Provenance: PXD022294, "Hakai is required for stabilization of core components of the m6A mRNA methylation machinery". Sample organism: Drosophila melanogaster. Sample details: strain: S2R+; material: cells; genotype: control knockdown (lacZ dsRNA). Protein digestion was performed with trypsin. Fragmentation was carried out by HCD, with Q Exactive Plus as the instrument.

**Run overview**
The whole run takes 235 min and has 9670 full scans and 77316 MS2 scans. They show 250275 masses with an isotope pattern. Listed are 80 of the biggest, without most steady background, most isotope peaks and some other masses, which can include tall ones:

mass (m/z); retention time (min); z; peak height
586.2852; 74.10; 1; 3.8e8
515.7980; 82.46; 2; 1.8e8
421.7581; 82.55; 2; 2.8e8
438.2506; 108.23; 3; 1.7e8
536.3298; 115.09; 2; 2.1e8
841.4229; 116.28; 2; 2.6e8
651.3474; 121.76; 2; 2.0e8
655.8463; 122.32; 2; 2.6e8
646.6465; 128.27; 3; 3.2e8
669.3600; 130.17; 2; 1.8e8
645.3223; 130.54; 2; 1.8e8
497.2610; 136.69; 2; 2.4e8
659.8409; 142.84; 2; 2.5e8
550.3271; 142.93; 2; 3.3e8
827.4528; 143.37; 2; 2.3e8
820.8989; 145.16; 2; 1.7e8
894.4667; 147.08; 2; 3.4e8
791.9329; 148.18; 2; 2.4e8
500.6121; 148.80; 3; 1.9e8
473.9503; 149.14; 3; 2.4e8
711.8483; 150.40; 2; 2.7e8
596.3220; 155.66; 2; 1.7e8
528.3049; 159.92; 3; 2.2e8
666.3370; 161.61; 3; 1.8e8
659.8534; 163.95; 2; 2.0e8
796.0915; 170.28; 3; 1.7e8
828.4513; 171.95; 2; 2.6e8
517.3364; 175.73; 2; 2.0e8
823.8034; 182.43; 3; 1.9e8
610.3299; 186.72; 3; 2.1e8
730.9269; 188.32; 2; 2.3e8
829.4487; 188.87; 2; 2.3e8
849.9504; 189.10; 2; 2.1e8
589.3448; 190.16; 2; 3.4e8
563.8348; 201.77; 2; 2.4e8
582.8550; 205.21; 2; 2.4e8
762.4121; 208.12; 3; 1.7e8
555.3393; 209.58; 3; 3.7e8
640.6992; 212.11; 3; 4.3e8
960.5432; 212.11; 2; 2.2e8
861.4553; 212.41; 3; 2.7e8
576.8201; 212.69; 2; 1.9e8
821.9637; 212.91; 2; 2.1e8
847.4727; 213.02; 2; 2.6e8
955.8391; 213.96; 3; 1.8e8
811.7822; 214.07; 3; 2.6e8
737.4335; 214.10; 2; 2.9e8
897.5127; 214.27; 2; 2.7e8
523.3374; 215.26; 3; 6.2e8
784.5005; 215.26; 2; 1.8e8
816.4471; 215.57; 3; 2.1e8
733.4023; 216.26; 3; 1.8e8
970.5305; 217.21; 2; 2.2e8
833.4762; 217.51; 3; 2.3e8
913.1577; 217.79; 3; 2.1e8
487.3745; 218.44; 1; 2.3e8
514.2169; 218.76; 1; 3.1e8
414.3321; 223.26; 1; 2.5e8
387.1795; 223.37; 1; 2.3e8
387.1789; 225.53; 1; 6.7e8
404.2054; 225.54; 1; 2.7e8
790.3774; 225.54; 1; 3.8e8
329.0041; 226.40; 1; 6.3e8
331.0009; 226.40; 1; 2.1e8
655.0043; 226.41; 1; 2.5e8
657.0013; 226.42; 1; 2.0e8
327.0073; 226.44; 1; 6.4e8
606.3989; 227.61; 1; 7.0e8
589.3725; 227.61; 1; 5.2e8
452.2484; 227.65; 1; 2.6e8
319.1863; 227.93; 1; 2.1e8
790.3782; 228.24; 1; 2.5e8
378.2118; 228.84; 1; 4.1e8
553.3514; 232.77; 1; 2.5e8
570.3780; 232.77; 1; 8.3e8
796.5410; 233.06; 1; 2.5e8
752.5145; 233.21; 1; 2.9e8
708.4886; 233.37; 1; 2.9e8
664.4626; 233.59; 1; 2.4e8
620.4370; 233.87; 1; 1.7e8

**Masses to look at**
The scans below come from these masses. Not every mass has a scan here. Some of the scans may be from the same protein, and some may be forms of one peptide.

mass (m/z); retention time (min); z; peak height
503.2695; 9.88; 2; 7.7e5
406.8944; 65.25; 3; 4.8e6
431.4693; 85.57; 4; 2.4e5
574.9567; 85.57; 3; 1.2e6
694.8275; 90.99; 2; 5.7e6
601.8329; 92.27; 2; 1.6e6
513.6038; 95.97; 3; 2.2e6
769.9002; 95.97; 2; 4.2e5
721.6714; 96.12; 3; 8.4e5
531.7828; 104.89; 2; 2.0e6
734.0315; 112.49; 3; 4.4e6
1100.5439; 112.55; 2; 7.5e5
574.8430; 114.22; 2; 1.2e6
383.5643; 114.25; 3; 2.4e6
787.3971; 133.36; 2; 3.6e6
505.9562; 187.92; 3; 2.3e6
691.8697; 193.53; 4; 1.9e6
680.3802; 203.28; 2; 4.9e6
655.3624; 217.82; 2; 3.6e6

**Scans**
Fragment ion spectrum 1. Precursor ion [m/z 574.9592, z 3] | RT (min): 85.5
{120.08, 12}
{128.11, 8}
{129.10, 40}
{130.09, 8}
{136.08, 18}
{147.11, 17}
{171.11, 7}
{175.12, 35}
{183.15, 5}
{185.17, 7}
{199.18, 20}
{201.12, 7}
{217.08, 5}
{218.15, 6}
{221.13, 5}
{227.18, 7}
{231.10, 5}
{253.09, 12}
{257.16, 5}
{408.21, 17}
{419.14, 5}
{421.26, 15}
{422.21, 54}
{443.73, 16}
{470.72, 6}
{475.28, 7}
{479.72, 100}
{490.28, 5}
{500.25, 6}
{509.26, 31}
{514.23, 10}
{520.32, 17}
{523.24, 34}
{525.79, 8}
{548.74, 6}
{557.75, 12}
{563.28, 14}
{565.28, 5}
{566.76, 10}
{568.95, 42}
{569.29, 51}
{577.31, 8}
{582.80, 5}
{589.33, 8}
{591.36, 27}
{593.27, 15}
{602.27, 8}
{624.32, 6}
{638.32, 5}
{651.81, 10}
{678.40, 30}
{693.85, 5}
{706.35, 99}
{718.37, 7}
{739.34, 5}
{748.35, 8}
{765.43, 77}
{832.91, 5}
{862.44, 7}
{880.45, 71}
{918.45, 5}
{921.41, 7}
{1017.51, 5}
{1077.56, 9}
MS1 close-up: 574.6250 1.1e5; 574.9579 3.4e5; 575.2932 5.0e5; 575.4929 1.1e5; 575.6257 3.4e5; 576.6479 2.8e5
Rank 1: RLGYSEHDSSAVFVR
Certainty: 99%
From: Cytokine-like nuclear factor N-PAC (Ndf, Q8T079)
Ion assignments: 175.12: y1; 421.26: y3; 520.32: y4; 591.36: y5; 765.43: y7; 880.45: y8; 1017.51: y9; 509.26: y9^2; 490.28: b4; 577.31: b5; 706.35: b6; 422.21: b7^2; 479.72: b8^2; 523.24: b9^2; 566.76: b10^2; 602.27: b11^2; 651.81: b12^2; 257.16: y2-NH3; 862.44: y8-H2O; 500.25: y9-H2O^2; 470.72: b8-H2O^2; 514.23: b9-H2O^2; 557.75: b10-H2O^2; 593.27: b11-H2O^2; 568.95: parent-H2O^3; 171.11: int LG; 217.08: int SE; 253.09: int HD; 120.08: immonium F; 136.08: immonium Y; 569.29: parent-H2O^3 13C

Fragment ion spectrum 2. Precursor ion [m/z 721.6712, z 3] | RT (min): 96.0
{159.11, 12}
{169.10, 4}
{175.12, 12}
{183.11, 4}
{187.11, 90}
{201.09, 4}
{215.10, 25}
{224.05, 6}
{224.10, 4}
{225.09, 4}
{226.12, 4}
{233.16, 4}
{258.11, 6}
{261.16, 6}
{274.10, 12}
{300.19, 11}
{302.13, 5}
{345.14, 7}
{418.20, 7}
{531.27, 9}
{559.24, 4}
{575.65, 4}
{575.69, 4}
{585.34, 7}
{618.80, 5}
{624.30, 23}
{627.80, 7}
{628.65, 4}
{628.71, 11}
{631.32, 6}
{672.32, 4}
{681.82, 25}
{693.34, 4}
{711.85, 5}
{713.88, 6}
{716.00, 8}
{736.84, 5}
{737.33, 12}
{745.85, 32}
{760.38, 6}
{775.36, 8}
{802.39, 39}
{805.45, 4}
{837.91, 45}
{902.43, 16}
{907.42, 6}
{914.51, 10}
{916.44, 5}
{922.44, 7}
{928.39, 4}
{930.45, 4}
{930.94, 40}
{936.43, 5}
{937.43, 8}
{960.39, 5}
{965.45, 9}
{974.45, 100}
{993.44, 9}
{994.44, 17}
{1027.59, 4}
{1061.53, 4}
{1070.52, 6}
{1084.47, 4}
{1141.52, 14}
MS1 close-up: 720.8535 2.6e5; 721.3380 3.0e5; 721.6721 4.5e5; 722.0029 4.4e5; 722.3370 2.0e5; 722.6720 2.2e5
Rank 1: DVSGEALQDADEASSTPTGRR via the M+1 peak
Certainty: 99%
From: Cytokine-like nuclear factor N-PAC (Ndf, Q8T079)
Ion assignments: 175.12: y1; 1061.53: y10; 531.27: y10^2; 624.30: y12^2; 681.82: y13^2; 745.85: y14^2; 802.39: y15^2; 837.91: y16^2; 902.43: y17^2; 930.94: y18^2; 974.45: y19^2; 215.10: b2; 302.13: b3; 559.24: b6; 672.32: b7; 994.44: b20^2; 736.84: y14-H2O^2; 737.33: y14-NH3^2; 965.45: y19-H2O^2; 187.11: a2; 201.09: int EA; 258.11: int GEA; 274.10: int SGE; 345.14: int SGEA

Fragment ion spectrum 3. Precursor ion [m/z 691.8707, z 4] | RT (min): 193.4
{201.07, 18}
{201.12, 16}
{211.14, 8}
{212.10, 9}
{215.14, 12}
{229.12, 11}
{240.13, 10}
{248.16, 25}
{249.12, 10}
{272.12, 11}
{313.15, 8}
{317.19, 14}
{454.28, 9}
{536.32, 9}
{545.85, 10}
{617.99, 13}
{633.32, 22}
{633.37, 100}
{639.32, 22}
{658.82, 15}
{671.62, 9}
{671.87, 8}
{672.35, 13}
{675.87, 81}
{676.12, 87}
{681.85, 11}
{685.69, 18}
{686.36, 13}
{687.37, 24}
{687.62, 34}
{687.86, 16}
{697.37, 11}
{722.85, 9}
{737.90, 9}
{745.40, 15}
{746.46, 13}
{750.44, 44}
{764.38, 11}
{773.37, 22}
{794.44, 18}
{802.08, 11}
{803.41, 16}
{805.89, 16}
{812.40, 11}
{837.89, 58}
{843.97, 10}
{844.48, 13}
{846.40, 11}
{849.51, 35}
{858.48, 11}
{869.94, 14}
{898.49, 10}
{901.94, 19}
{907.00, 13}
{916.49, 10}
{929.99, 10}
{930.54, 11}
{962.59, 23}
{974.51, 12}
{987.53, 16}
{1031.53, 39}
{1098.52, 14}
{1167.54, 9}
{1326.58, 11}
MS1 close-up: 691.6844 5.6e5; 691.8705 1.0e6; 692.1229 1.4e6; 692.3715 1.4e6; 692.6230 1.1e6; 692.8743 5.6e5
Rank 1: none found

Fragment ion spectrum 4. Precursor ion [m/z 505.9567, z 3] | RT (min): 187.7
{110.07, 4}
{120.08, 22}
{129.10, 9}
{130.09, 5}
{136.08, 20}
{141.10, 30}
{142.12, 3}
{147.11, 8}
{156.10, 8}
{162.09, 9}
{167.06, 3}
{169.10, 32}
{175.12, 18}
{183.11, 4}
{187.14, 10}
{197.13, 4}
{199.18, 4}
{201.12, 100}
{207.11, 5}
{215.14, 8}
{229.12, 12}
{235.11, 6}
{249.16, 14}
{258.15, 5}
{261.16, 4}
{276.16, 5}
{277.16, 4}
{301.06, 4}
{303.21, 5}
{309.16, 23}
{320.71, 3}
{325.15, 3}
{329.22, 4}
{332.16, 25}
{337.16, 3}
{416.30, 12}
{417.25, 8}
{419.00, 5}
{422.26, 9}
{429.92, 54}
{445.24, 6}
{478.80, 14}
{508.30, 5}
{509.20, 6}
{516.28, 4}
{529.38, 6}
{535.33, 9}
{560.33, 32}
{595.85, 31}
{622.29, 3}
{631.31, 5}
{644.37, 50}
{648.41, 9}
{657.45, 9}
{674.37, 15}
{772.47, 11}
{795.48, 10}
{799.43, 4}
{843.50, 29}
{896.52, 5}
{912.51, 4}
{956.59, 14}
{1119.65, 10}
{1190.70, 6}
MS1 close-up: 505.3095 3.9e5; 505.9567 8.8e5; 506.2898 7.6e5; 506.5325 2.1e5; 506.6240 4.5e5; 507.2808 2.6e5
Rank 1: DIPAYIADQILKR
Certainty: 99%
From: Rhomboid-4 (rho-4, Q9VYW6)
Ion assignments: 175.12: y1; 303.21: y2; 416.30: y3; 529.38: y4; 657.45: y5; 329.22: y5^2; 772.47: y6; 843.50: y7; 422.26: y7^2; 956.59: y8; 478.80: y8^2; 1119.65: y9; 560.33: y9^2; 1190.70: y10; 595.85: y10^2; 644.37: y11^2; 429.92: y11^3; 229.12: b2; 320.71: y5-NH3^2; 201.12: a2; 141.10: int PA-CO; 169.10: int PA; 207.11: int AY-CO; 235.11: int AY; 249.16: int YI-CO; 277.16: int YI; 332.16: int PAY; 445.24: int IPAY; 516.28: int PAYIA; 631.31: int PAYIAD; 136.08: immonium Y

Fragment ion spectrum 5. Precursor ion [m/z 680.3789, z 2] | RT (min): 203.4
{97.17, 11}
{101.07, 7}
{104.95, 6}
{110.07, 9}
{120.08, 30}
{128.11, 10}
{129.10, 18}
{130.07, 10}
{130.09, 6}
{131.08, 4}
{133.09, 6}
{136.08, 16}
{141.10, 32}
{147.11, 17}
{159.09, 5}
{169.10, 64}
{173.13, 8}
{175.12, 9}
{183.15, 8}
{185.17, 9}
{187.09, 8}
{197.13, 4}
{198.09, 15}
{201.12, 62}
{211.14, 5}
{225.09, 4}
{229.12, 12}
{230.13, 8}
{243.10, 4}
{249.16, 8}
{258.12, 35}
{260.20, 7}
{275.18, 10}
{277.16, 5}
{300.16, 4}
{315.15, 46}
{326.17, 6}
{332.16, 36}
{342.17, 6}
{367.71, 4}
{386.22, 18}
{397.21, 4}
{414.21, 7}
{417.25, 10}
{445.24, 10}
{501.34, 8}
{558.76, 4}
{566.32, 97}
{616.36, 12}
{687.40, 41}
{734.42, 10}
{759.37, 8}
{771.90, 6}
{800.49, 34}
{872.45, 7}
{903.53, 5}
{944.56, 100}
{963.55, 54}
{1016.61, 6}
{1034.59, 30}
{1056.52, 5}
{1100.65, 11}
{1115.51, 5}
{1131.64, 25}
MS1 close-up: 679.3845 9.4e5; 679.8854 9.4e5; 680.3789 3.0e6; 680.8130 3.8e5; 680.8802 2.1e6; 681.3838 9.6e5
Relative to scan 4, this peptide measures about 156.11 Da lighter. Recurring here: scan 4's b2. Moved by the same mass: that scan's y2 to 147.11 (y1 here), y3 to 260.20 (y2 here), y5 to 501.34 (y4 here), y6 to 616.36 (y5 here), y7 to 687.40 (y6 here).
Rank 1: DIPAYIADQILK
Certainty: 99%
From: Rhomboid-4 (rho-4, Q9VYW6)
Ion assignments: 147.11: y1; 260.20: y2; 501.34: y4; 616.36: y5; 687.40: y6; 800.49: y7; 963.55: y8; 1034.59: y9; 1131.64: y10; 566.32: y10^2; 229.12: b2; 326.17: b3; 397.21: b4; 129.10: y1-H2O; 130.09: y1-NH3; 201.12: a2; 300.16: int IAD; 332.16: int PAY; 445.24: int IPAY; 101.07: immonium Q; 136.08: immonium Y

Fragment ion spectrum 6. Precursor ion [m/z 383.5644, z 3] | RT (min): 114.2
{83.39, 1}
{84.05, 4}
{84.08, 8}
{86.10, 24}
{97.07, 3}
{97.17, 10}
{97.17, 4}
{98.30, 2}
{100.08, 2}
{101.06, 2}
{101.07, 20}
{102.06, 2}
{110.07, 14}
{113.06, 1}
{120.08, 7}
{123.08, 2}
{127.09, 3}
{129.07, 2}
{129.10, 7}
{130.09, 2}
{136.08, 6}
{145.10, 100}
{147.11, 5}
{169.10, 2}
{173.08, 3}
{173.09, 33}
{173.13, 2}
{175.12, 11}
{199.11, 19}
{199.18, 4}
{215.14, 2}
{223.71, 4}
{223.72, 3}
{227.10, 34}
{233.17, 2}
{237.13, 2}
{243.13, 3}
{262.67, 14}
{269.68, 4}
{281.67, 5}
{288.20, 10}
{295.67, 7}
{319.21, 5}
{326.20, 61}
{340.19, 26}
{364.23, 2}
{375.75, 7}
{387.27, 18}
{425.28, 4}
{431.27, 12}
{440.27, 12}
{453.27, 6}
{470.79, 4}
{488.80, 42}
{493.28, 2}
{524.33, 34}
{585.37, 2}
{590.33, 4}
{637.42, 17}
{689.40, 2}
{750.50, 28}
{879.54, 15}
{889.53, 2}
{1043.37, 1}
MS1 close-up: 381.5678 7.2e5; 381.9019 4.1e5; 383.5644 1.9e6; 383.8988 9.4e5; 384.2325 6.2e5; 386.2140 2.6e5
Rank 1: TAPELIHVLR
Certainty: 99%
From: Very long chain fatty acid elongase 6 (Baldspot, Q9VV87)
Ion assignments: 175.12: y1; 288.20: y2; 387.27: y3; 524.33: y4; 262.67: y4^2; 637.42: y5; 319.21: y5^2; 750.50: y6; 375.75: y6^2; 879.54: y7; 440.27: y7^2; 488.80: y8^2; 326.20: y8^3; 173.09: b2; 431.27: y7-H2O^2; 145.10: a2; 169.10: int AP; 199.11: int PE-CO; 215.14: int EL-CO; 227.10: int PE; 237.13: int HV; 243.13: int EL; 340.19: int PEL; 364.23: int LIH; 453.27: int PELI; 493.28: int ELIH; 590.33: int PELIH; 689.40: int PELIHV; 84.05: immonium E-H2O; 86.10: immonium L/I; 102.06: immonium E; 110.07: immonium H

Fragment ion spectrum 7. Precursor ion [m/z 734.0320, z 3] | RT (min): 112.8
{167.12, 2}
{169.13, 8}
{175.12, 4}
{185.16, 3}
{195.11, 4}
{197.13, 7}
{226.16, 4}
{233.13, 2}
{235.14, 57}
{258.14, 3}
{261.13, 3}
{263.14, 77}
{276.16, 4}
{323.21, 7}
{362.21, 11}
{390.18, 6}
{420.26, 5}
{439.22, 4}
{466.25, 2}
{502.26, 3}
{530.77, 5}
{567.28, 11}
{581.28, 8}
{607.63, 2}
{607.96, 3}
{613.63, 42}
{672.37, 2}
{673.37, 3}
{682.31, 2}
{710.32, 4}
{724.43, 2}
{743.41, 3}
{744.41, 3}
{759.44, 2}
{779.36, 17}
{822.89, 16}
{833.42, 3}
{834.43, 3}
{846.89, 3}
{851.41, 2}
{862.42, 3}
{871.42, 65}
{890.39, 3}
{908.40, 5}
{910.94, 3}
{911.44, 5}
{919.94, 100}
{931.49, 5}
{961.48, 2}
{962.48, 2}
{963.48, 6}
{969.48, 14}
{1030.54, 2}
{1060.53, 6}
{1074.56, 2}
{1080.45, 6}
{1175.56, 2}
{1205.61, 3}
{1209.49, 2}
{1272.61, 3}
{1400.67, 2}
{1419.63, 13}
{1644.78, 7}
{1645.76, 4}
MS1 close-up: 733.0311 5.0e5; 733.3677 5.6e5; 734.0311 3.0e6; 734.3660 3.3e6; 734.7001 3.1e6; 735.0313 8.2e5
Rank 1: YVVPPPKPLEGDEPDGAYEK
Certainty: 99%
From: Rhomboid-4 (rho-4, Q9VYW6)
Ion assignments: 276.16: y2; 439.22: y3; 567.28: y5; 682.31: y6; 779.36: y7; 390.18: y7^2; 908.40: y8; 1080.45: y10; 1209.49: y11; 1419.63: y13; 710.32: y13^2; 1644.78: y15; 822.89: y15^2; 871.42: y16^2; 919.94: y17^2; 613.63: y17^3; 969.48: y18^2; 263.14: b2; 362.21: b3; 258.14: y2-H2O; 890.39: y8-H2O; 862.42: y16-H2O^2; 910.94: y17-H2O^2; 235.14: a2; 167.12: int PP-CO; 169.13: int VP-CO; 195.11: int PP; 197.13: int VP; 226.16: int PK; 323.21: int PPK; 420.26: int PPPK; 911.44: y17-H2O^2 13C

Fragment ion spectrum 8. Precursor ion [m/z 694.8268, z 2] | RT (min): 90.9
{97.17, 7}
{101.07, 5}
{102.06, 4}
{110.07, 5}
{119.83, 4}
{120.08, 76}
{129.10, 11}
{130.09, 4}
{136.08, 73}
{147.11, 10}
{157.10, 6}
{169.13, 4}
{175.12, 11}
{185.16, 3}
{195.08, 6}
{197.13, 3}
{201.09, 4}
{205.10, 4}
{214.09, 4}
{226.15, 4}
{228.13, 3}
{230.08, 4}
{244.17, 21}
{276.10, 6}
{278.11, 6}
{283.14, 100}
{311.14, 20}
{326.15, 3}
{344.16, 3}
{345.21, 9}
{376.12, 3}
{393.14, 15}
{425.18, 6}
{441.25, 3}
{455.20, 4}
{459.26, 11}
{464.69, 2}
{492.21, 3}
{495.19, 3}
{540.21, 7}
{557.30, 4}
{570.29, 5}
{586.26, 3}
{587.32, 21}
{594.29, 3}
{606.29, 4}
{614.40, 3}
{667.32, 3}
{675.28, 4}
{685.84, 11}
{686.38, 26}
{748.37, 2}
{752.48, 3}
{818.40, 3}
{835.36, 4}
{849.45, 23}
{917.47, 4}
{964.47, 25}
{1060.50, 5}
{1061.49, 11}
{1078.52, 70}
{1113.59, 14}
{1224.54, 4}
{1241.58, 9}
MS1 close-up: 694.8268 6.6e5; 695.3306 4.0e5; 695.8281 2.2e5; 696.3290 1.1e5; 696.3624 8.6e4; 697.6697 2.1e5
Rank 1: FYNDYVQNTPK
Certainty: 99%
From: Dolichyl-diphosphooligosaccharide--protein glycosyltransferase subunit DAD1 (Dad1, Q9VLM5)
Ion assignments: 147.11: y1; 244.17: y2; 345.21: y3; 459.26: y4; 587.32: y5; 686.38: y6; 849.45: y7; 964.47: y8; 1078.52: y9; 1241.58: y10; 311.14: b2; 425.18: b3; 540.21: b4; 129.10: y1-H2O; 130.09: y1-NH3; 226.15: y2-H2O; 441.25: y4-H2O; 570.29: y5-NH3; 1060.50: y9-H2O; 1061.49: y9-NH3; 1224.54: b10-H2O; 283.14: a2; 228.13: int VQ; 230.08: int ND; 278.11: int YN; 326.15: int QNT-H2O; 344.16: int QNT; 393.14: int YND; 492.21: int NDYV; 101.07: immonium Q; 120.08: immonium F; 136.08: immonium Y

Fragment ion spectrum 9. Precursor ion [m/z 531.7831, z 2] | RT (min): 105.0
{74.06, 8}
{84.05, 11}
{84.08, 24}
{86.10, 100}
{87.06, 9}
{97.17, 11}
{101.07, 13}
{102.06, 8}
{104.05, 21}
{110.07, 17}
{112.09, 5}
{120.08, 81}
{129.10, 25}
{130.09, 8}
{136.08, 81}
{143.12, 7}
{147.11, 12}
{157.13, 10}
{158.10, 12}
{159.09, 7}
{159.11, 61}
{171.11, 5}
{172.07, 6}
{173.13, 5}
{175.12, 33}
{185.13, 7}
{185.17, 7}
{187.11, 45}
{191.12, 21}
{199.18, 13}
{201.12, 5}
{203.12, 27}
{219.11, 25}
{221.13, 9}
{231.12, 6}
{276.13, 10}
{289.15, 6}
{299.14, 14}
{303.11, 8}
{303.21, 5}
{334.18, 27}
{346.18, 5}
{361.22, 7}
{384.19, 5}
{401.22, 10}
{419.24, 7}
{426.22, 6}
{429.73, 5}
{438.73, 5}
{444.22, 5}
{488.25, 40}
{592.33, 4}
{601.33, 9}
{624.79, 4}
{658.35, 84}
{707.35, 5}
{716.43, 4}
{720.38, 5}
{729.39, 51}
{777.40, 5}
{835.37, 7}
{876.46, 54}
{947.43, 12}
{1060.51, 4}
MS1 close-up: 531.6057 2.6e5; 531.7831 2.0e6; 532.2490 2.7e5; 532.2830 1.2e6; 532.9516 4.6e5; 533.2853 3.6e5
Rank 1: SVFAGISPER
Certainty: 99%
From: Dolichyl-diphosphooligosaccharide--protein glycosyltransferase subunit DAD1 (Dad1, Q9VLM5)
Ion assignments: 175.12: y1; 401.22: y3; 488.25: y4; 601.33: y5; 658.35: y6; 729.39: y7; 876.46: y8; 438.73: y8^2; 187.11: b2; 334.18: b3; 384.19: y3-NH3; 429.73: y8-H2O^2; 444.22: b5-H2O; 159.11: a2; 143.12: int GI-CO; 171.11: int GI; 173.13: int IS-CO; 191.12: int FA-CO; 201.12: int IS; 219.11: int FA; 276.13: int FAG; 84.05: immonium E-H2O; 86.10: immonium L/I; 102.06: immonium E; 112.09: immonium R-NH3; 120.08: immonium F

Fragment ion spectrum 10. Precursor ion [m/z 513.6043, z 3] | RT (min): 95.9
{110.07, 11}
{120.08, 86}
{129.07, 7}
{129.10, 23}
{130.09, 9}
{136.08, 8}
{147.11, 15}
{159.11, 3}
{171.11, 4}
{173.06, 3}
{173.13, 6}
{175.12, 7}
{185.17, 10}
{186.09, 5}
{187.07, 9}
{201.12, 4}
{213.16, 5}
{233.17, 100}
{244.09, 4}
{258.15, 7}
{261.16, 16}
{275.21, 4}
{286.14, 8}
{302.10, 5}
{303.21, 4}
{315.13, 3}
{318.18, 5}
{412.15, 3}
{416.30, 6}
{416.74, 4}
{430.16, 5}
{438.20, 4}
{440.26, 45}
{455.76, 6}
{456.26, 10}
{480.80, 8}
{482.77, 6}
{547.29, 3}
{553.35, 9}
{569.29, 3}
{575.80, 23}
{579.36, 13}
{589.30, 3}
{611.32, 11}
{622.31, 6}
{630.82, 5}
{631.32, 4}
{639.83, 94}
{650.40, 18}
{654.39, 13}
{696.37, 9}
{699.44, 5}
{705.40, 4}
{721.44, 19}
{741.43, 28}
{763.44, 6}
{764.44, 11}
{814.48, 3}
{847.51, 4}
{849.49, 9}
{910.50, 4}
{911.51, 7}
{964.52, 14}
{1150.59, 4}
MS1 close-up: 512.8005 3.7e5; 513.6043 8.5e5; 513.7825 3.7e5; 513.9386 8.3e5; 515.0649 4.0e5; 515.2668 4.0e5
Rank 1: FIGAGEDQAAYLRK
Certainty: 99%
From: Very long chain fatty acid elongase 6 (Baldspot, Q9VV87)
Ion assignments: 147.11: y1; 303.21: y2; 416.30: y3; 579.36: y4; 650.40: y5; 721.44: y6; 849.49: y7; 964.52: y8; 482.77: y8^2; 547.29: y9^2; 1150.59: y10; 575.80: y10^2; 611.32: y11^2; 639.83: y12^2; 696.37: y13^2; 261.16: b2; 318.18: b3; 129.10: y1-H2O; 130.09: y1-NH3; 416.74: y7-NH3^2; 630.82: y12-H2O^2; 631.32: y12-NH3^2; 233.17: a2; 129.07: int GA; 171.11: int IG; 186.09: int GAG; 187.07: int GE; 244.09: int DQ; 302.10: int GED; 315.13: int DQA; 430.16: int GEDQ; 120.08: immonium F; 136.08: immonium Y

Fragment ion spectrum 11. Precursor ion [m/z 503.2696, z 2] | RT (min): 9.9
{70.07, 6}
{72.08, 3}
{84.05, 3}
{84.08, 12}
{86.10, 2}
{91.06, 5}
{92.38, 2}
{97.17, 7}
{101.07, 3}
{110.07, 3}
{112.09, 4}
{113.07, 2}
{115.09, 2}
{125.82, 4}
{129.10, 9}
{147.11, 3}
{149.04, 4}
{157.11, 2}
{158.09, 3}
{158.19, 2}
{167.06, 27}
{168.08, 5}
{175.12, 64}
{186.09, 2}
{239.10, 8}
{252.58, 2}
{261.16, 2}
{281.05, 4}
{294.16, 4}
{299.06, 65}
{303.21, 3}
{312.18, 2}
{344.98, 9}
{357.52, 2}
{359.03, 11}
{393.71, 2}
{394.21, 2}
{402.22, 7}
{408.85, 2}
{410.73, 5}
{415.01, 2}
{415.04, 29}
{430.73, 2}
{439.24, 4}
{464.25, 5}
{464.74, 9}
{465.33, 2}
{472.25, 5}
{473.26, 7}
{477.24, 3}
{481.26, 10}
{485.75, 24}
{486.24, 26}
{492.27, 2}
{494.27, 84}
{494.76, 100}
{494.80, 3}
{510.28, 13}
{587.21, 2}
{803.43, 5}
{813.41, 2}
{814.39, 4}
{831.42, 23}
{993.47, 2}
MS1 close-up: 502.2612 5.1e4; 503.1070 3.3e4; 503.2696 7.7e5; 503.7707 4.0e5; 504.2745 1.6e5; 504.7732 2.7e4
Rank 1: unknown

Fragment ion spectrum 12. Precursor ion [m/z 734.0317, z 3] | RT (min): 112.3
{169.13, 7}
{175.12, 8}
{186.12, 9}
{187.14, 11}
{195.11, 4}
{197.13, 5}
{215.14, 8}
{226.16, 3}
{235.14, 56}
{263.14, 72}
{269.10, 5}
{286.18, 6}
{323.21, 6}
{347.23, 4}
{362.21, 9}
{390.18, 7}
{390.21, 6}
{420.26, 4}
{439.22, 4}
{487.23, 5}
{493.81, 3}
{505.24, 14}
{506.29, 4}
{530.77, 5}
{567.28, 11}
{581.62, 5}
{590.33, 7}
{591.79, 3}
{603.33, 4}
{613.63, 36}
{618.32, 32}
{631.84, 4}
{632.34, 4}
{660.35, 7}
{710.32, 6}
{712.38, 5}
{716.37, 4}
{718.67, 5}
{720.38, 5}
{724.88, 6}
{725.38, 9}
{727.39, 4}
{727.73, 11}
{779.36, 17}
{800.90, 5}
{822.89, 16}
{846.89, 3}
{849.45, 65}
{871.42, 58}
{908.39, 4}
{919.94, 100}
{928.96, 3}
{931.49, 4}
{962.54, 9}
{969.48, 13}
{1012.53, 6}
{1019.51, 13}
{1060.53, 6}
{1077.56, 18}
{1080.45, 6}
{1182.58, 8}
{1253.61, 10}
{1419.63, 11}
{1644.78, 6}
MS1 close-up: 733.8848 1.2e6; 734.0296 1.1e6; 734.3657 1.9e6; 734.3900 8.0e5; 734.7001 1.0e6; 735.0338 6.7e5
The same precursor as scan 7 and at about the same time. Recurring here: scan 7's y13, y13^2, y15, y15^2, y16^2, y17^2, y17^3 and y18^2.
Rank 1: YVVPPPKPLEGDEPDGAYEK
Certainty: 99%
From: Rhomboid-4 (rho-4, Q9VYW6)
Ion assignments: 439.22: y3; 567.28: y5; 779.36: y7; 390.18: y7^2; 908.39: y8; 1080.45: y10; 1419.63: y13; 710.32: y13^2; 1644.78: y15; 822.89: y15^2; 871.42: y16^2; 919.94: y17^2; 613.63: y17^3; 969.48: y18^2; 263.14: b2; 362.21: b3; 235.14: a2; 169.13: int VP-CO; 195.11: int PP; 197.13: int VP; 226.16: int PK; 323.21: int PPK; 420.26: int PPPK
Further peaks fit a co-eluting peptide: FGGKDIPNGSFSIK, 2+, precursor 733.89. Ions: 347.23: y3; 390.21: b4; 505.24: b5; 618.32: b6; 849.45: y8; 962.54: y9; 1077.56: y10

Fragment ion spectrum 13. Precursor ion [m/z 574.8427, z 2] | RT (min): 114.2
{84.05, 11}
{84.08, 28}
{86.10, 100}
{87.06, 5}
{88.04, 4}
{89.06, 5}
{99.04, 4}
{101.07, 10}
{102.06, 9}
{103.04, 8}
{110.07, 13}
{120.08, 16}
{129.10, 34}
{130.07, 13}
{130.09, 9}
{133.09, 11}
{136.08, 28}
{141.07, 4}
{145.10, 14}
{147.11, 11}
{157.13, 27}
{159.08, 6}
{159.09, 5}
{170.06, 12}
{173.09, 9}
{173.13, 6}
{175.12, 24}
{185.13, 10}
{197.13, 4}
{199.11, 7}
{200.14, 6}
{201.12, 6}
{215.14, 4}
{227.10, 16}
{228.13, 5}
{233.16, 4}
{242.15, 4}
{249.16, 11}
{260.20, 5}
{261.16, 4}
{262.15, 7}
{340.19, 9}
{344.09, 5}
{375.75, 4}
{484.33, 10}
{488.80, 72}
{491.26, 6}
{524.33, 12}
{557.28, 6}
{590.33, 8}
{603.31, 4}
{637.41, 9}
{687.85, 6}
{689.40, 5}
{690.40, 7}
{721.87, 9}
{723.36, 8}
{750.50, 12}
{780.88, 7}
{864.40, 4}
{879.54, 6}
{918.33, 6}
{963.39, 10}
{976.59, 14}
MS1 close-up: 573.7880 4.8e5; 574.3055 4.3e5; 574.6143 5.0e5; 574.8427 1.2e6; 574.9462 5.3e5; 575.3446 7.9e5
The same neutral mass as scan 6, at another charge and at about the same time. Recurring here: scan 6's b2, y1, y4, y5, y6, y6^2, y7 and y8^2.
Rank 1: TAPELIHVLR
Certainty: 99%
From: Very long chain fatty acid elongase 6 (Baldspot, Q9VV87)
Ion assignments: 175.12: y1; 524.33: y4; 637.41: y5; 750.50: y6; 375.75: y6^2; 879.54: y7; 976.59: y8; 488.80: y8^2; 173.09: b2; 145.10: a2; 242.15: a3; 340.19: int PEL; 590.33: int PELIH; 689.40: int PELIHV; 84.05: immonium E-H2O; 86.10: immonium L/I; 102.06: immonium E; 110.07: immonium H

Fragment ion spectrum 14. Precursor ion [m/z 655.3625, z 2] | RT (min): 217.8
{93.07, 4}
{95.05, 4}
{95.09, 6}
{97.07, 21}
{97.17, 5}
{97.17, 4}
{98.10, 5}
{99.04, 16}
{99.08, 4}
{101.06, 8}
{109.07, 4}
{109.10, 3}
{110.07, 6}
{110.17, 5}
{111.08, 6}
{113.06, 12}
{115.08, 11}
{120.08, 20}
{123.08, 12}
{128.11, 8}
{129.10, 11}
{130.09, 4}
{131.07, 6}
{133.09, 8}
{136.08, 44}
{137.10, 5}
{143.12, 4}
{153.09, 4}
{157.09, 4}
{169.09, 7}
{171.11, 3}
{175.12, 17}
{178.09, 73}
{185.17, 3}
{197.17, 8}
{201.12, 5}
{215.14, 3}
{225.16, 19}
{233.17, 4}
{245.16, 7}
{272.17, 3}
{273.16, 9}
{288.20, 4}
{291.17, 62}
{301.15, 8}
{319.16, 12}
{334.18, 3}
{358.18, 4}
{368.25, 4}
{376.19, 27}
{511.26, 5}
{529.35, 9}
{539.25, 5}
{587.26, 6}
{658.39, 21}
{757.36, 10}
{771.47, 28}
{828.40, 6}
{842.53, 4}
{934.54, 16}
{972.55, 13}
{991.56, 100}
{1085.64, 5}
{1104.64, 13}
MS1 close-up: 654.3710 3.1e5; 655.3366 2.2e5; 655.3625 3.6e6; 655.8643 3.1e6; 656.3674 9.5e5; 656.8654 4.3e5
Rank 1: (ac)-YLGYLEQLLR
Certainty: 80%
From: Alpha-S1-casein (CSN1S1, P02662, Bos taurus), a common contaminant, if the peptide is right
Ion assignments: 175.12: y1; 288.20: y2; 529.35: y4; 658.39: y5; 771.47: y6; 934.54: y7; 991.56: y8; 1104.64: y9; 319.16: b2; 376.19: b3; 539.25: b4; 301.15: b2-H2O; 358.18: b3-H2O; 178.09: a1; 291.17: a2; 511.26: a4; 143.12: int LG-CO; 171.11: int LG; 334.18: int LGY; 136.08: immonium Y

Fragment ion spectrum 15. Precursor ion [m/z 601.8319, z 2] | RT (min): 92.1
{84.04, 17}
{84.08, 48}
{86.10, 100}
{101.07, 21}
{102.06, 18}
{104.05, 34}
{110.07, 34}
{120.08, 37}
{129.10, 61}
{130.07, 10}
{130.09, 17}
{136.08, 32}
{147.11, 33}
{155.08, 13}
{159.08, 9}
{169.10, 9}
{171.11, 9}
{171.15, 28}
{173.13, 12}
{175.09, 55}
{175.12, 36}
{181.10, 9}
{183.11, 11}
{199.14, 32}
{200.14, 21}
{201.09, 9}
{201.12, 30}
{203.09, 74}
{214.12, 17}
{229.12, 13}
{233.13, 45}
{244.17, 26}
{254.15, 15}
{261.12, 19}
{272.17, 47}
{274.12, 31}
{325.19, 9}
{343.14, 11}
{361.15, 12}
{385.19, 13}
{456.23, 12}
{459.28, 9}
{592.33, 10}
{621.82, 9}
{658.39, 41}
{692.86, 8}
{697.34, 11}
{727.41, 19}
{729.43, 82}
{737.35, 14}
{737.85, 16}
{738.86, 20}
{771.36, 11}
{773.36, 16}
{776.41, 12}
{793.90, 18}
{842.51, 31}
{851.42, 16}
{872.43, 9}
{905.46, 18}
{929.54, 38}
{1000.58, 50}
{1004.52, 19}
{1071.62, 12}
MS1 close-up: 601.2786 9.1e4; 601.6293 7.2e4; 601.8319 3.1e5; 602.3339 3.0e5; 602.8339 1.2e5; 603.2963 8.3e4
Rank 1: MAASLAAQNVVK
Certainty: 99%
From: Very long chain fatty acid elongase 6 (Baldspot, Q9VV87)
Ion assignments: 147.11: y1; 658.39: y6; 729.43: y7; 842.51: y8; 929.54: y9; 1000.58: y10; 1071.62: y11; 203.09: b2; 274.12: b3; 361.15: b4; 129.10: y1-H2O; 130.09: y1-NH3; 343.14: b4-H2O; 456.23: b5-H2O; 175.09: a2; 159.08: int AS; 171.15: int VV-CO; 173.13: int SL-CO; 183.11: int SL-H2O; 199.14: int VV; 201.12: int SL; 214.12: int NV; 84.04: immonium Q-NH3; 84.08: immonium K-NH3; 86.10: immonium L/I; 101.07: immonium Q; 104.05: immonium M

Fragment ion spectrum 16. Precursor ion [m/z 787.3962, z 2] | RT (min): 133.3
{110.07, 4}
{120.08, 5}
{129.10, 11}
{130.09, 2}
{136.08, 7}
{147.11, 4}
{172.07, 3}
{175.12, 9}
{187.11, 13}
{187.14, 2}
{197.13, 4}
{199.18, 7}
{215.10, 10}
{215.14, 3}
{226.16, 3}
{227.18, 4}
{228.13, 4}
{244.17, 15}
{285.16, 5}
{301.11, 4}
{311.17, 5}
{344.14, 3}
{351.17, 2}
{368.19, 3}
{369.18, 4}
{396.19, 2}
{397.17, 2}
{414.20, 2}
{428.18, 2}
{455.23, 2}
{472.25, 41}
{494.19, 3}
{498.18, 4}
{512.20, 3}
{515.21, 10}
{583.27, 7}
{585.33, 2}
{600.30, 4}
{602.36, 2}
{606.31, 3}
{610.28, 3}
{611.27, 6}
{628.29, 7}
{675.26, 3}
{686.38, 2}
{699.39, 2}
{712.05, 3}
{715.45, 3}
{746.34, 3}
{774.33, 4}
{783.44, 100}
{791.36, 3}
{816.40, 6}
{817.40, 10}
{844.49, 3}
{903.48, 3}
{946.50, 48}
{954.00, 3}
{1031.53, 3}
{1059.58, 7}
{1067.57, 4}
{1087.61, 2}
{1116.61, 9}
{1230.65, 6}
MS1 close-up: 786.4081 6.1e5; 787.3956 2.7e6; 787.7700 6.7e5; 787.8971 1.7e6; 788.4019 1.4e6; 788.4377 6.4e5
Rank 1: DVENGLYPTIPAER
Certainty: 99%
From: Rhomboid-4 (rho-4, Q9VYW6)
Ion assignments: 175.12: y1; 472.25: y4; 585.33: y5; 686.38: y6; 783.44: y7; 946.50: y8; 1059.58: y9; 1116.61: y10; 1230.65: y11; 215.10: b2; 344.14: b3; 515.21: b5; 628.29: b6; 791.36: b7; 455.23: y4-NH3; 498.18: b5-NH3; 610.28: b6-H2O; 611.27: b6-NH3; 774.33: b7-NH3; 187.11: a2; 600.30: a6; 172.07: int NG; 187.14: int TI-CO; 197.13: int TI-H2O; 215.14: int TI; 285.16: int NGL; 301.11: int ENG; 414.20: int ENGL; 136.08: immonium Y

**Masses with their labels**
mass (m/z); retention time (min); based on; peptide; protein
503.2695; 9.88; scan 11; unassigned; -
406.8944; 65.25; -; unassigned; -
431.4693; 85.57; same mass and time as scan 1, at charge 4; RLGYSEHDSSAVFVR; Ndf
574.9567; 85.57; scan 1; RLGYSEHDSSAVFVR; Ndf
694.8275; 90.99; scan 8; FYNDYVQNTPK; Dad1
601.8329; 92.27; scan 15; MAASLAAQNVVK; Baldspot
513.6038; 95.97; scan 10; FIGAGEDQAAYLRK; Baldspot
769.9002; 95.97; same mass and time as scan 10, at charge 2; FIGAGEDQAAYLRK; Baldspot
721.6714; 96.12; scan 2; DVSGEALQDADEASSTPTGRR via the M+1 peak; Ndf
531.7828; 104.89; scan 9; SVFAGISPER; Dad1
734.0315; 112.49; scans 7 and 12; YVVPPPKPLEGDEPDGAYEK; rho-4
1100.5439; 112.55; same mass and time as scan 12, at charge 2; YVVPPPKPLEGDEPDGAYEK; rho-4
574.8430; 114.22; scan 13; TAPELIHVLR; Baldspot
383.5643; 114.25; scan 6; TAPELIHVLR; Baldspot
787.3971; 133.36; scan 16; DVENGLYPTIPAER; rho-4
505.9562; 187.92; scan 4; DIPAYIADQILKR; rho-4
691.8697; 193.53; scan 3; unassigned; -
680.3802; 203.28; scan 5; DIPAYIADQILK; rho-4
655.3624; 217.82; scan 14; (ac)-YLGYLEQLLR (uncertain); CSN1S1 of Bos taurus, a contaminant, if the peptide is right

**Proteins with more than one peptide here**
- Scans 1 and 2: 2 peptides of Cytokine-like nuclear factor N-PAC (Ndf, Q8T079). These scans cover residues 241-261 and 585-599 of its 602 residues.
- Scans 4, 5, 7, 12 and 16: 4 peptides of Rhomboid-4 (rho-4, Q9VYW6). These scans cover residues 25-38, 105-117 and 152-171 of its 417 residues.
- Scans 6, 10, 13 and 15: 3 peptides of Very long chain fatty acid elongase 6 (Baldspot, Q9VV87). These scans cover residues 86-95, 274-285 and 299-312 of its 316 residues.
- Scans 8 and 9: 2 peptides of Dolichyl-diphosphooligosaccharide--protein glycosyltransferase subunit DAD1 (Dad1, Q9VLM5). These scans cover residues 11-21 and 82-91 of its 112 residues.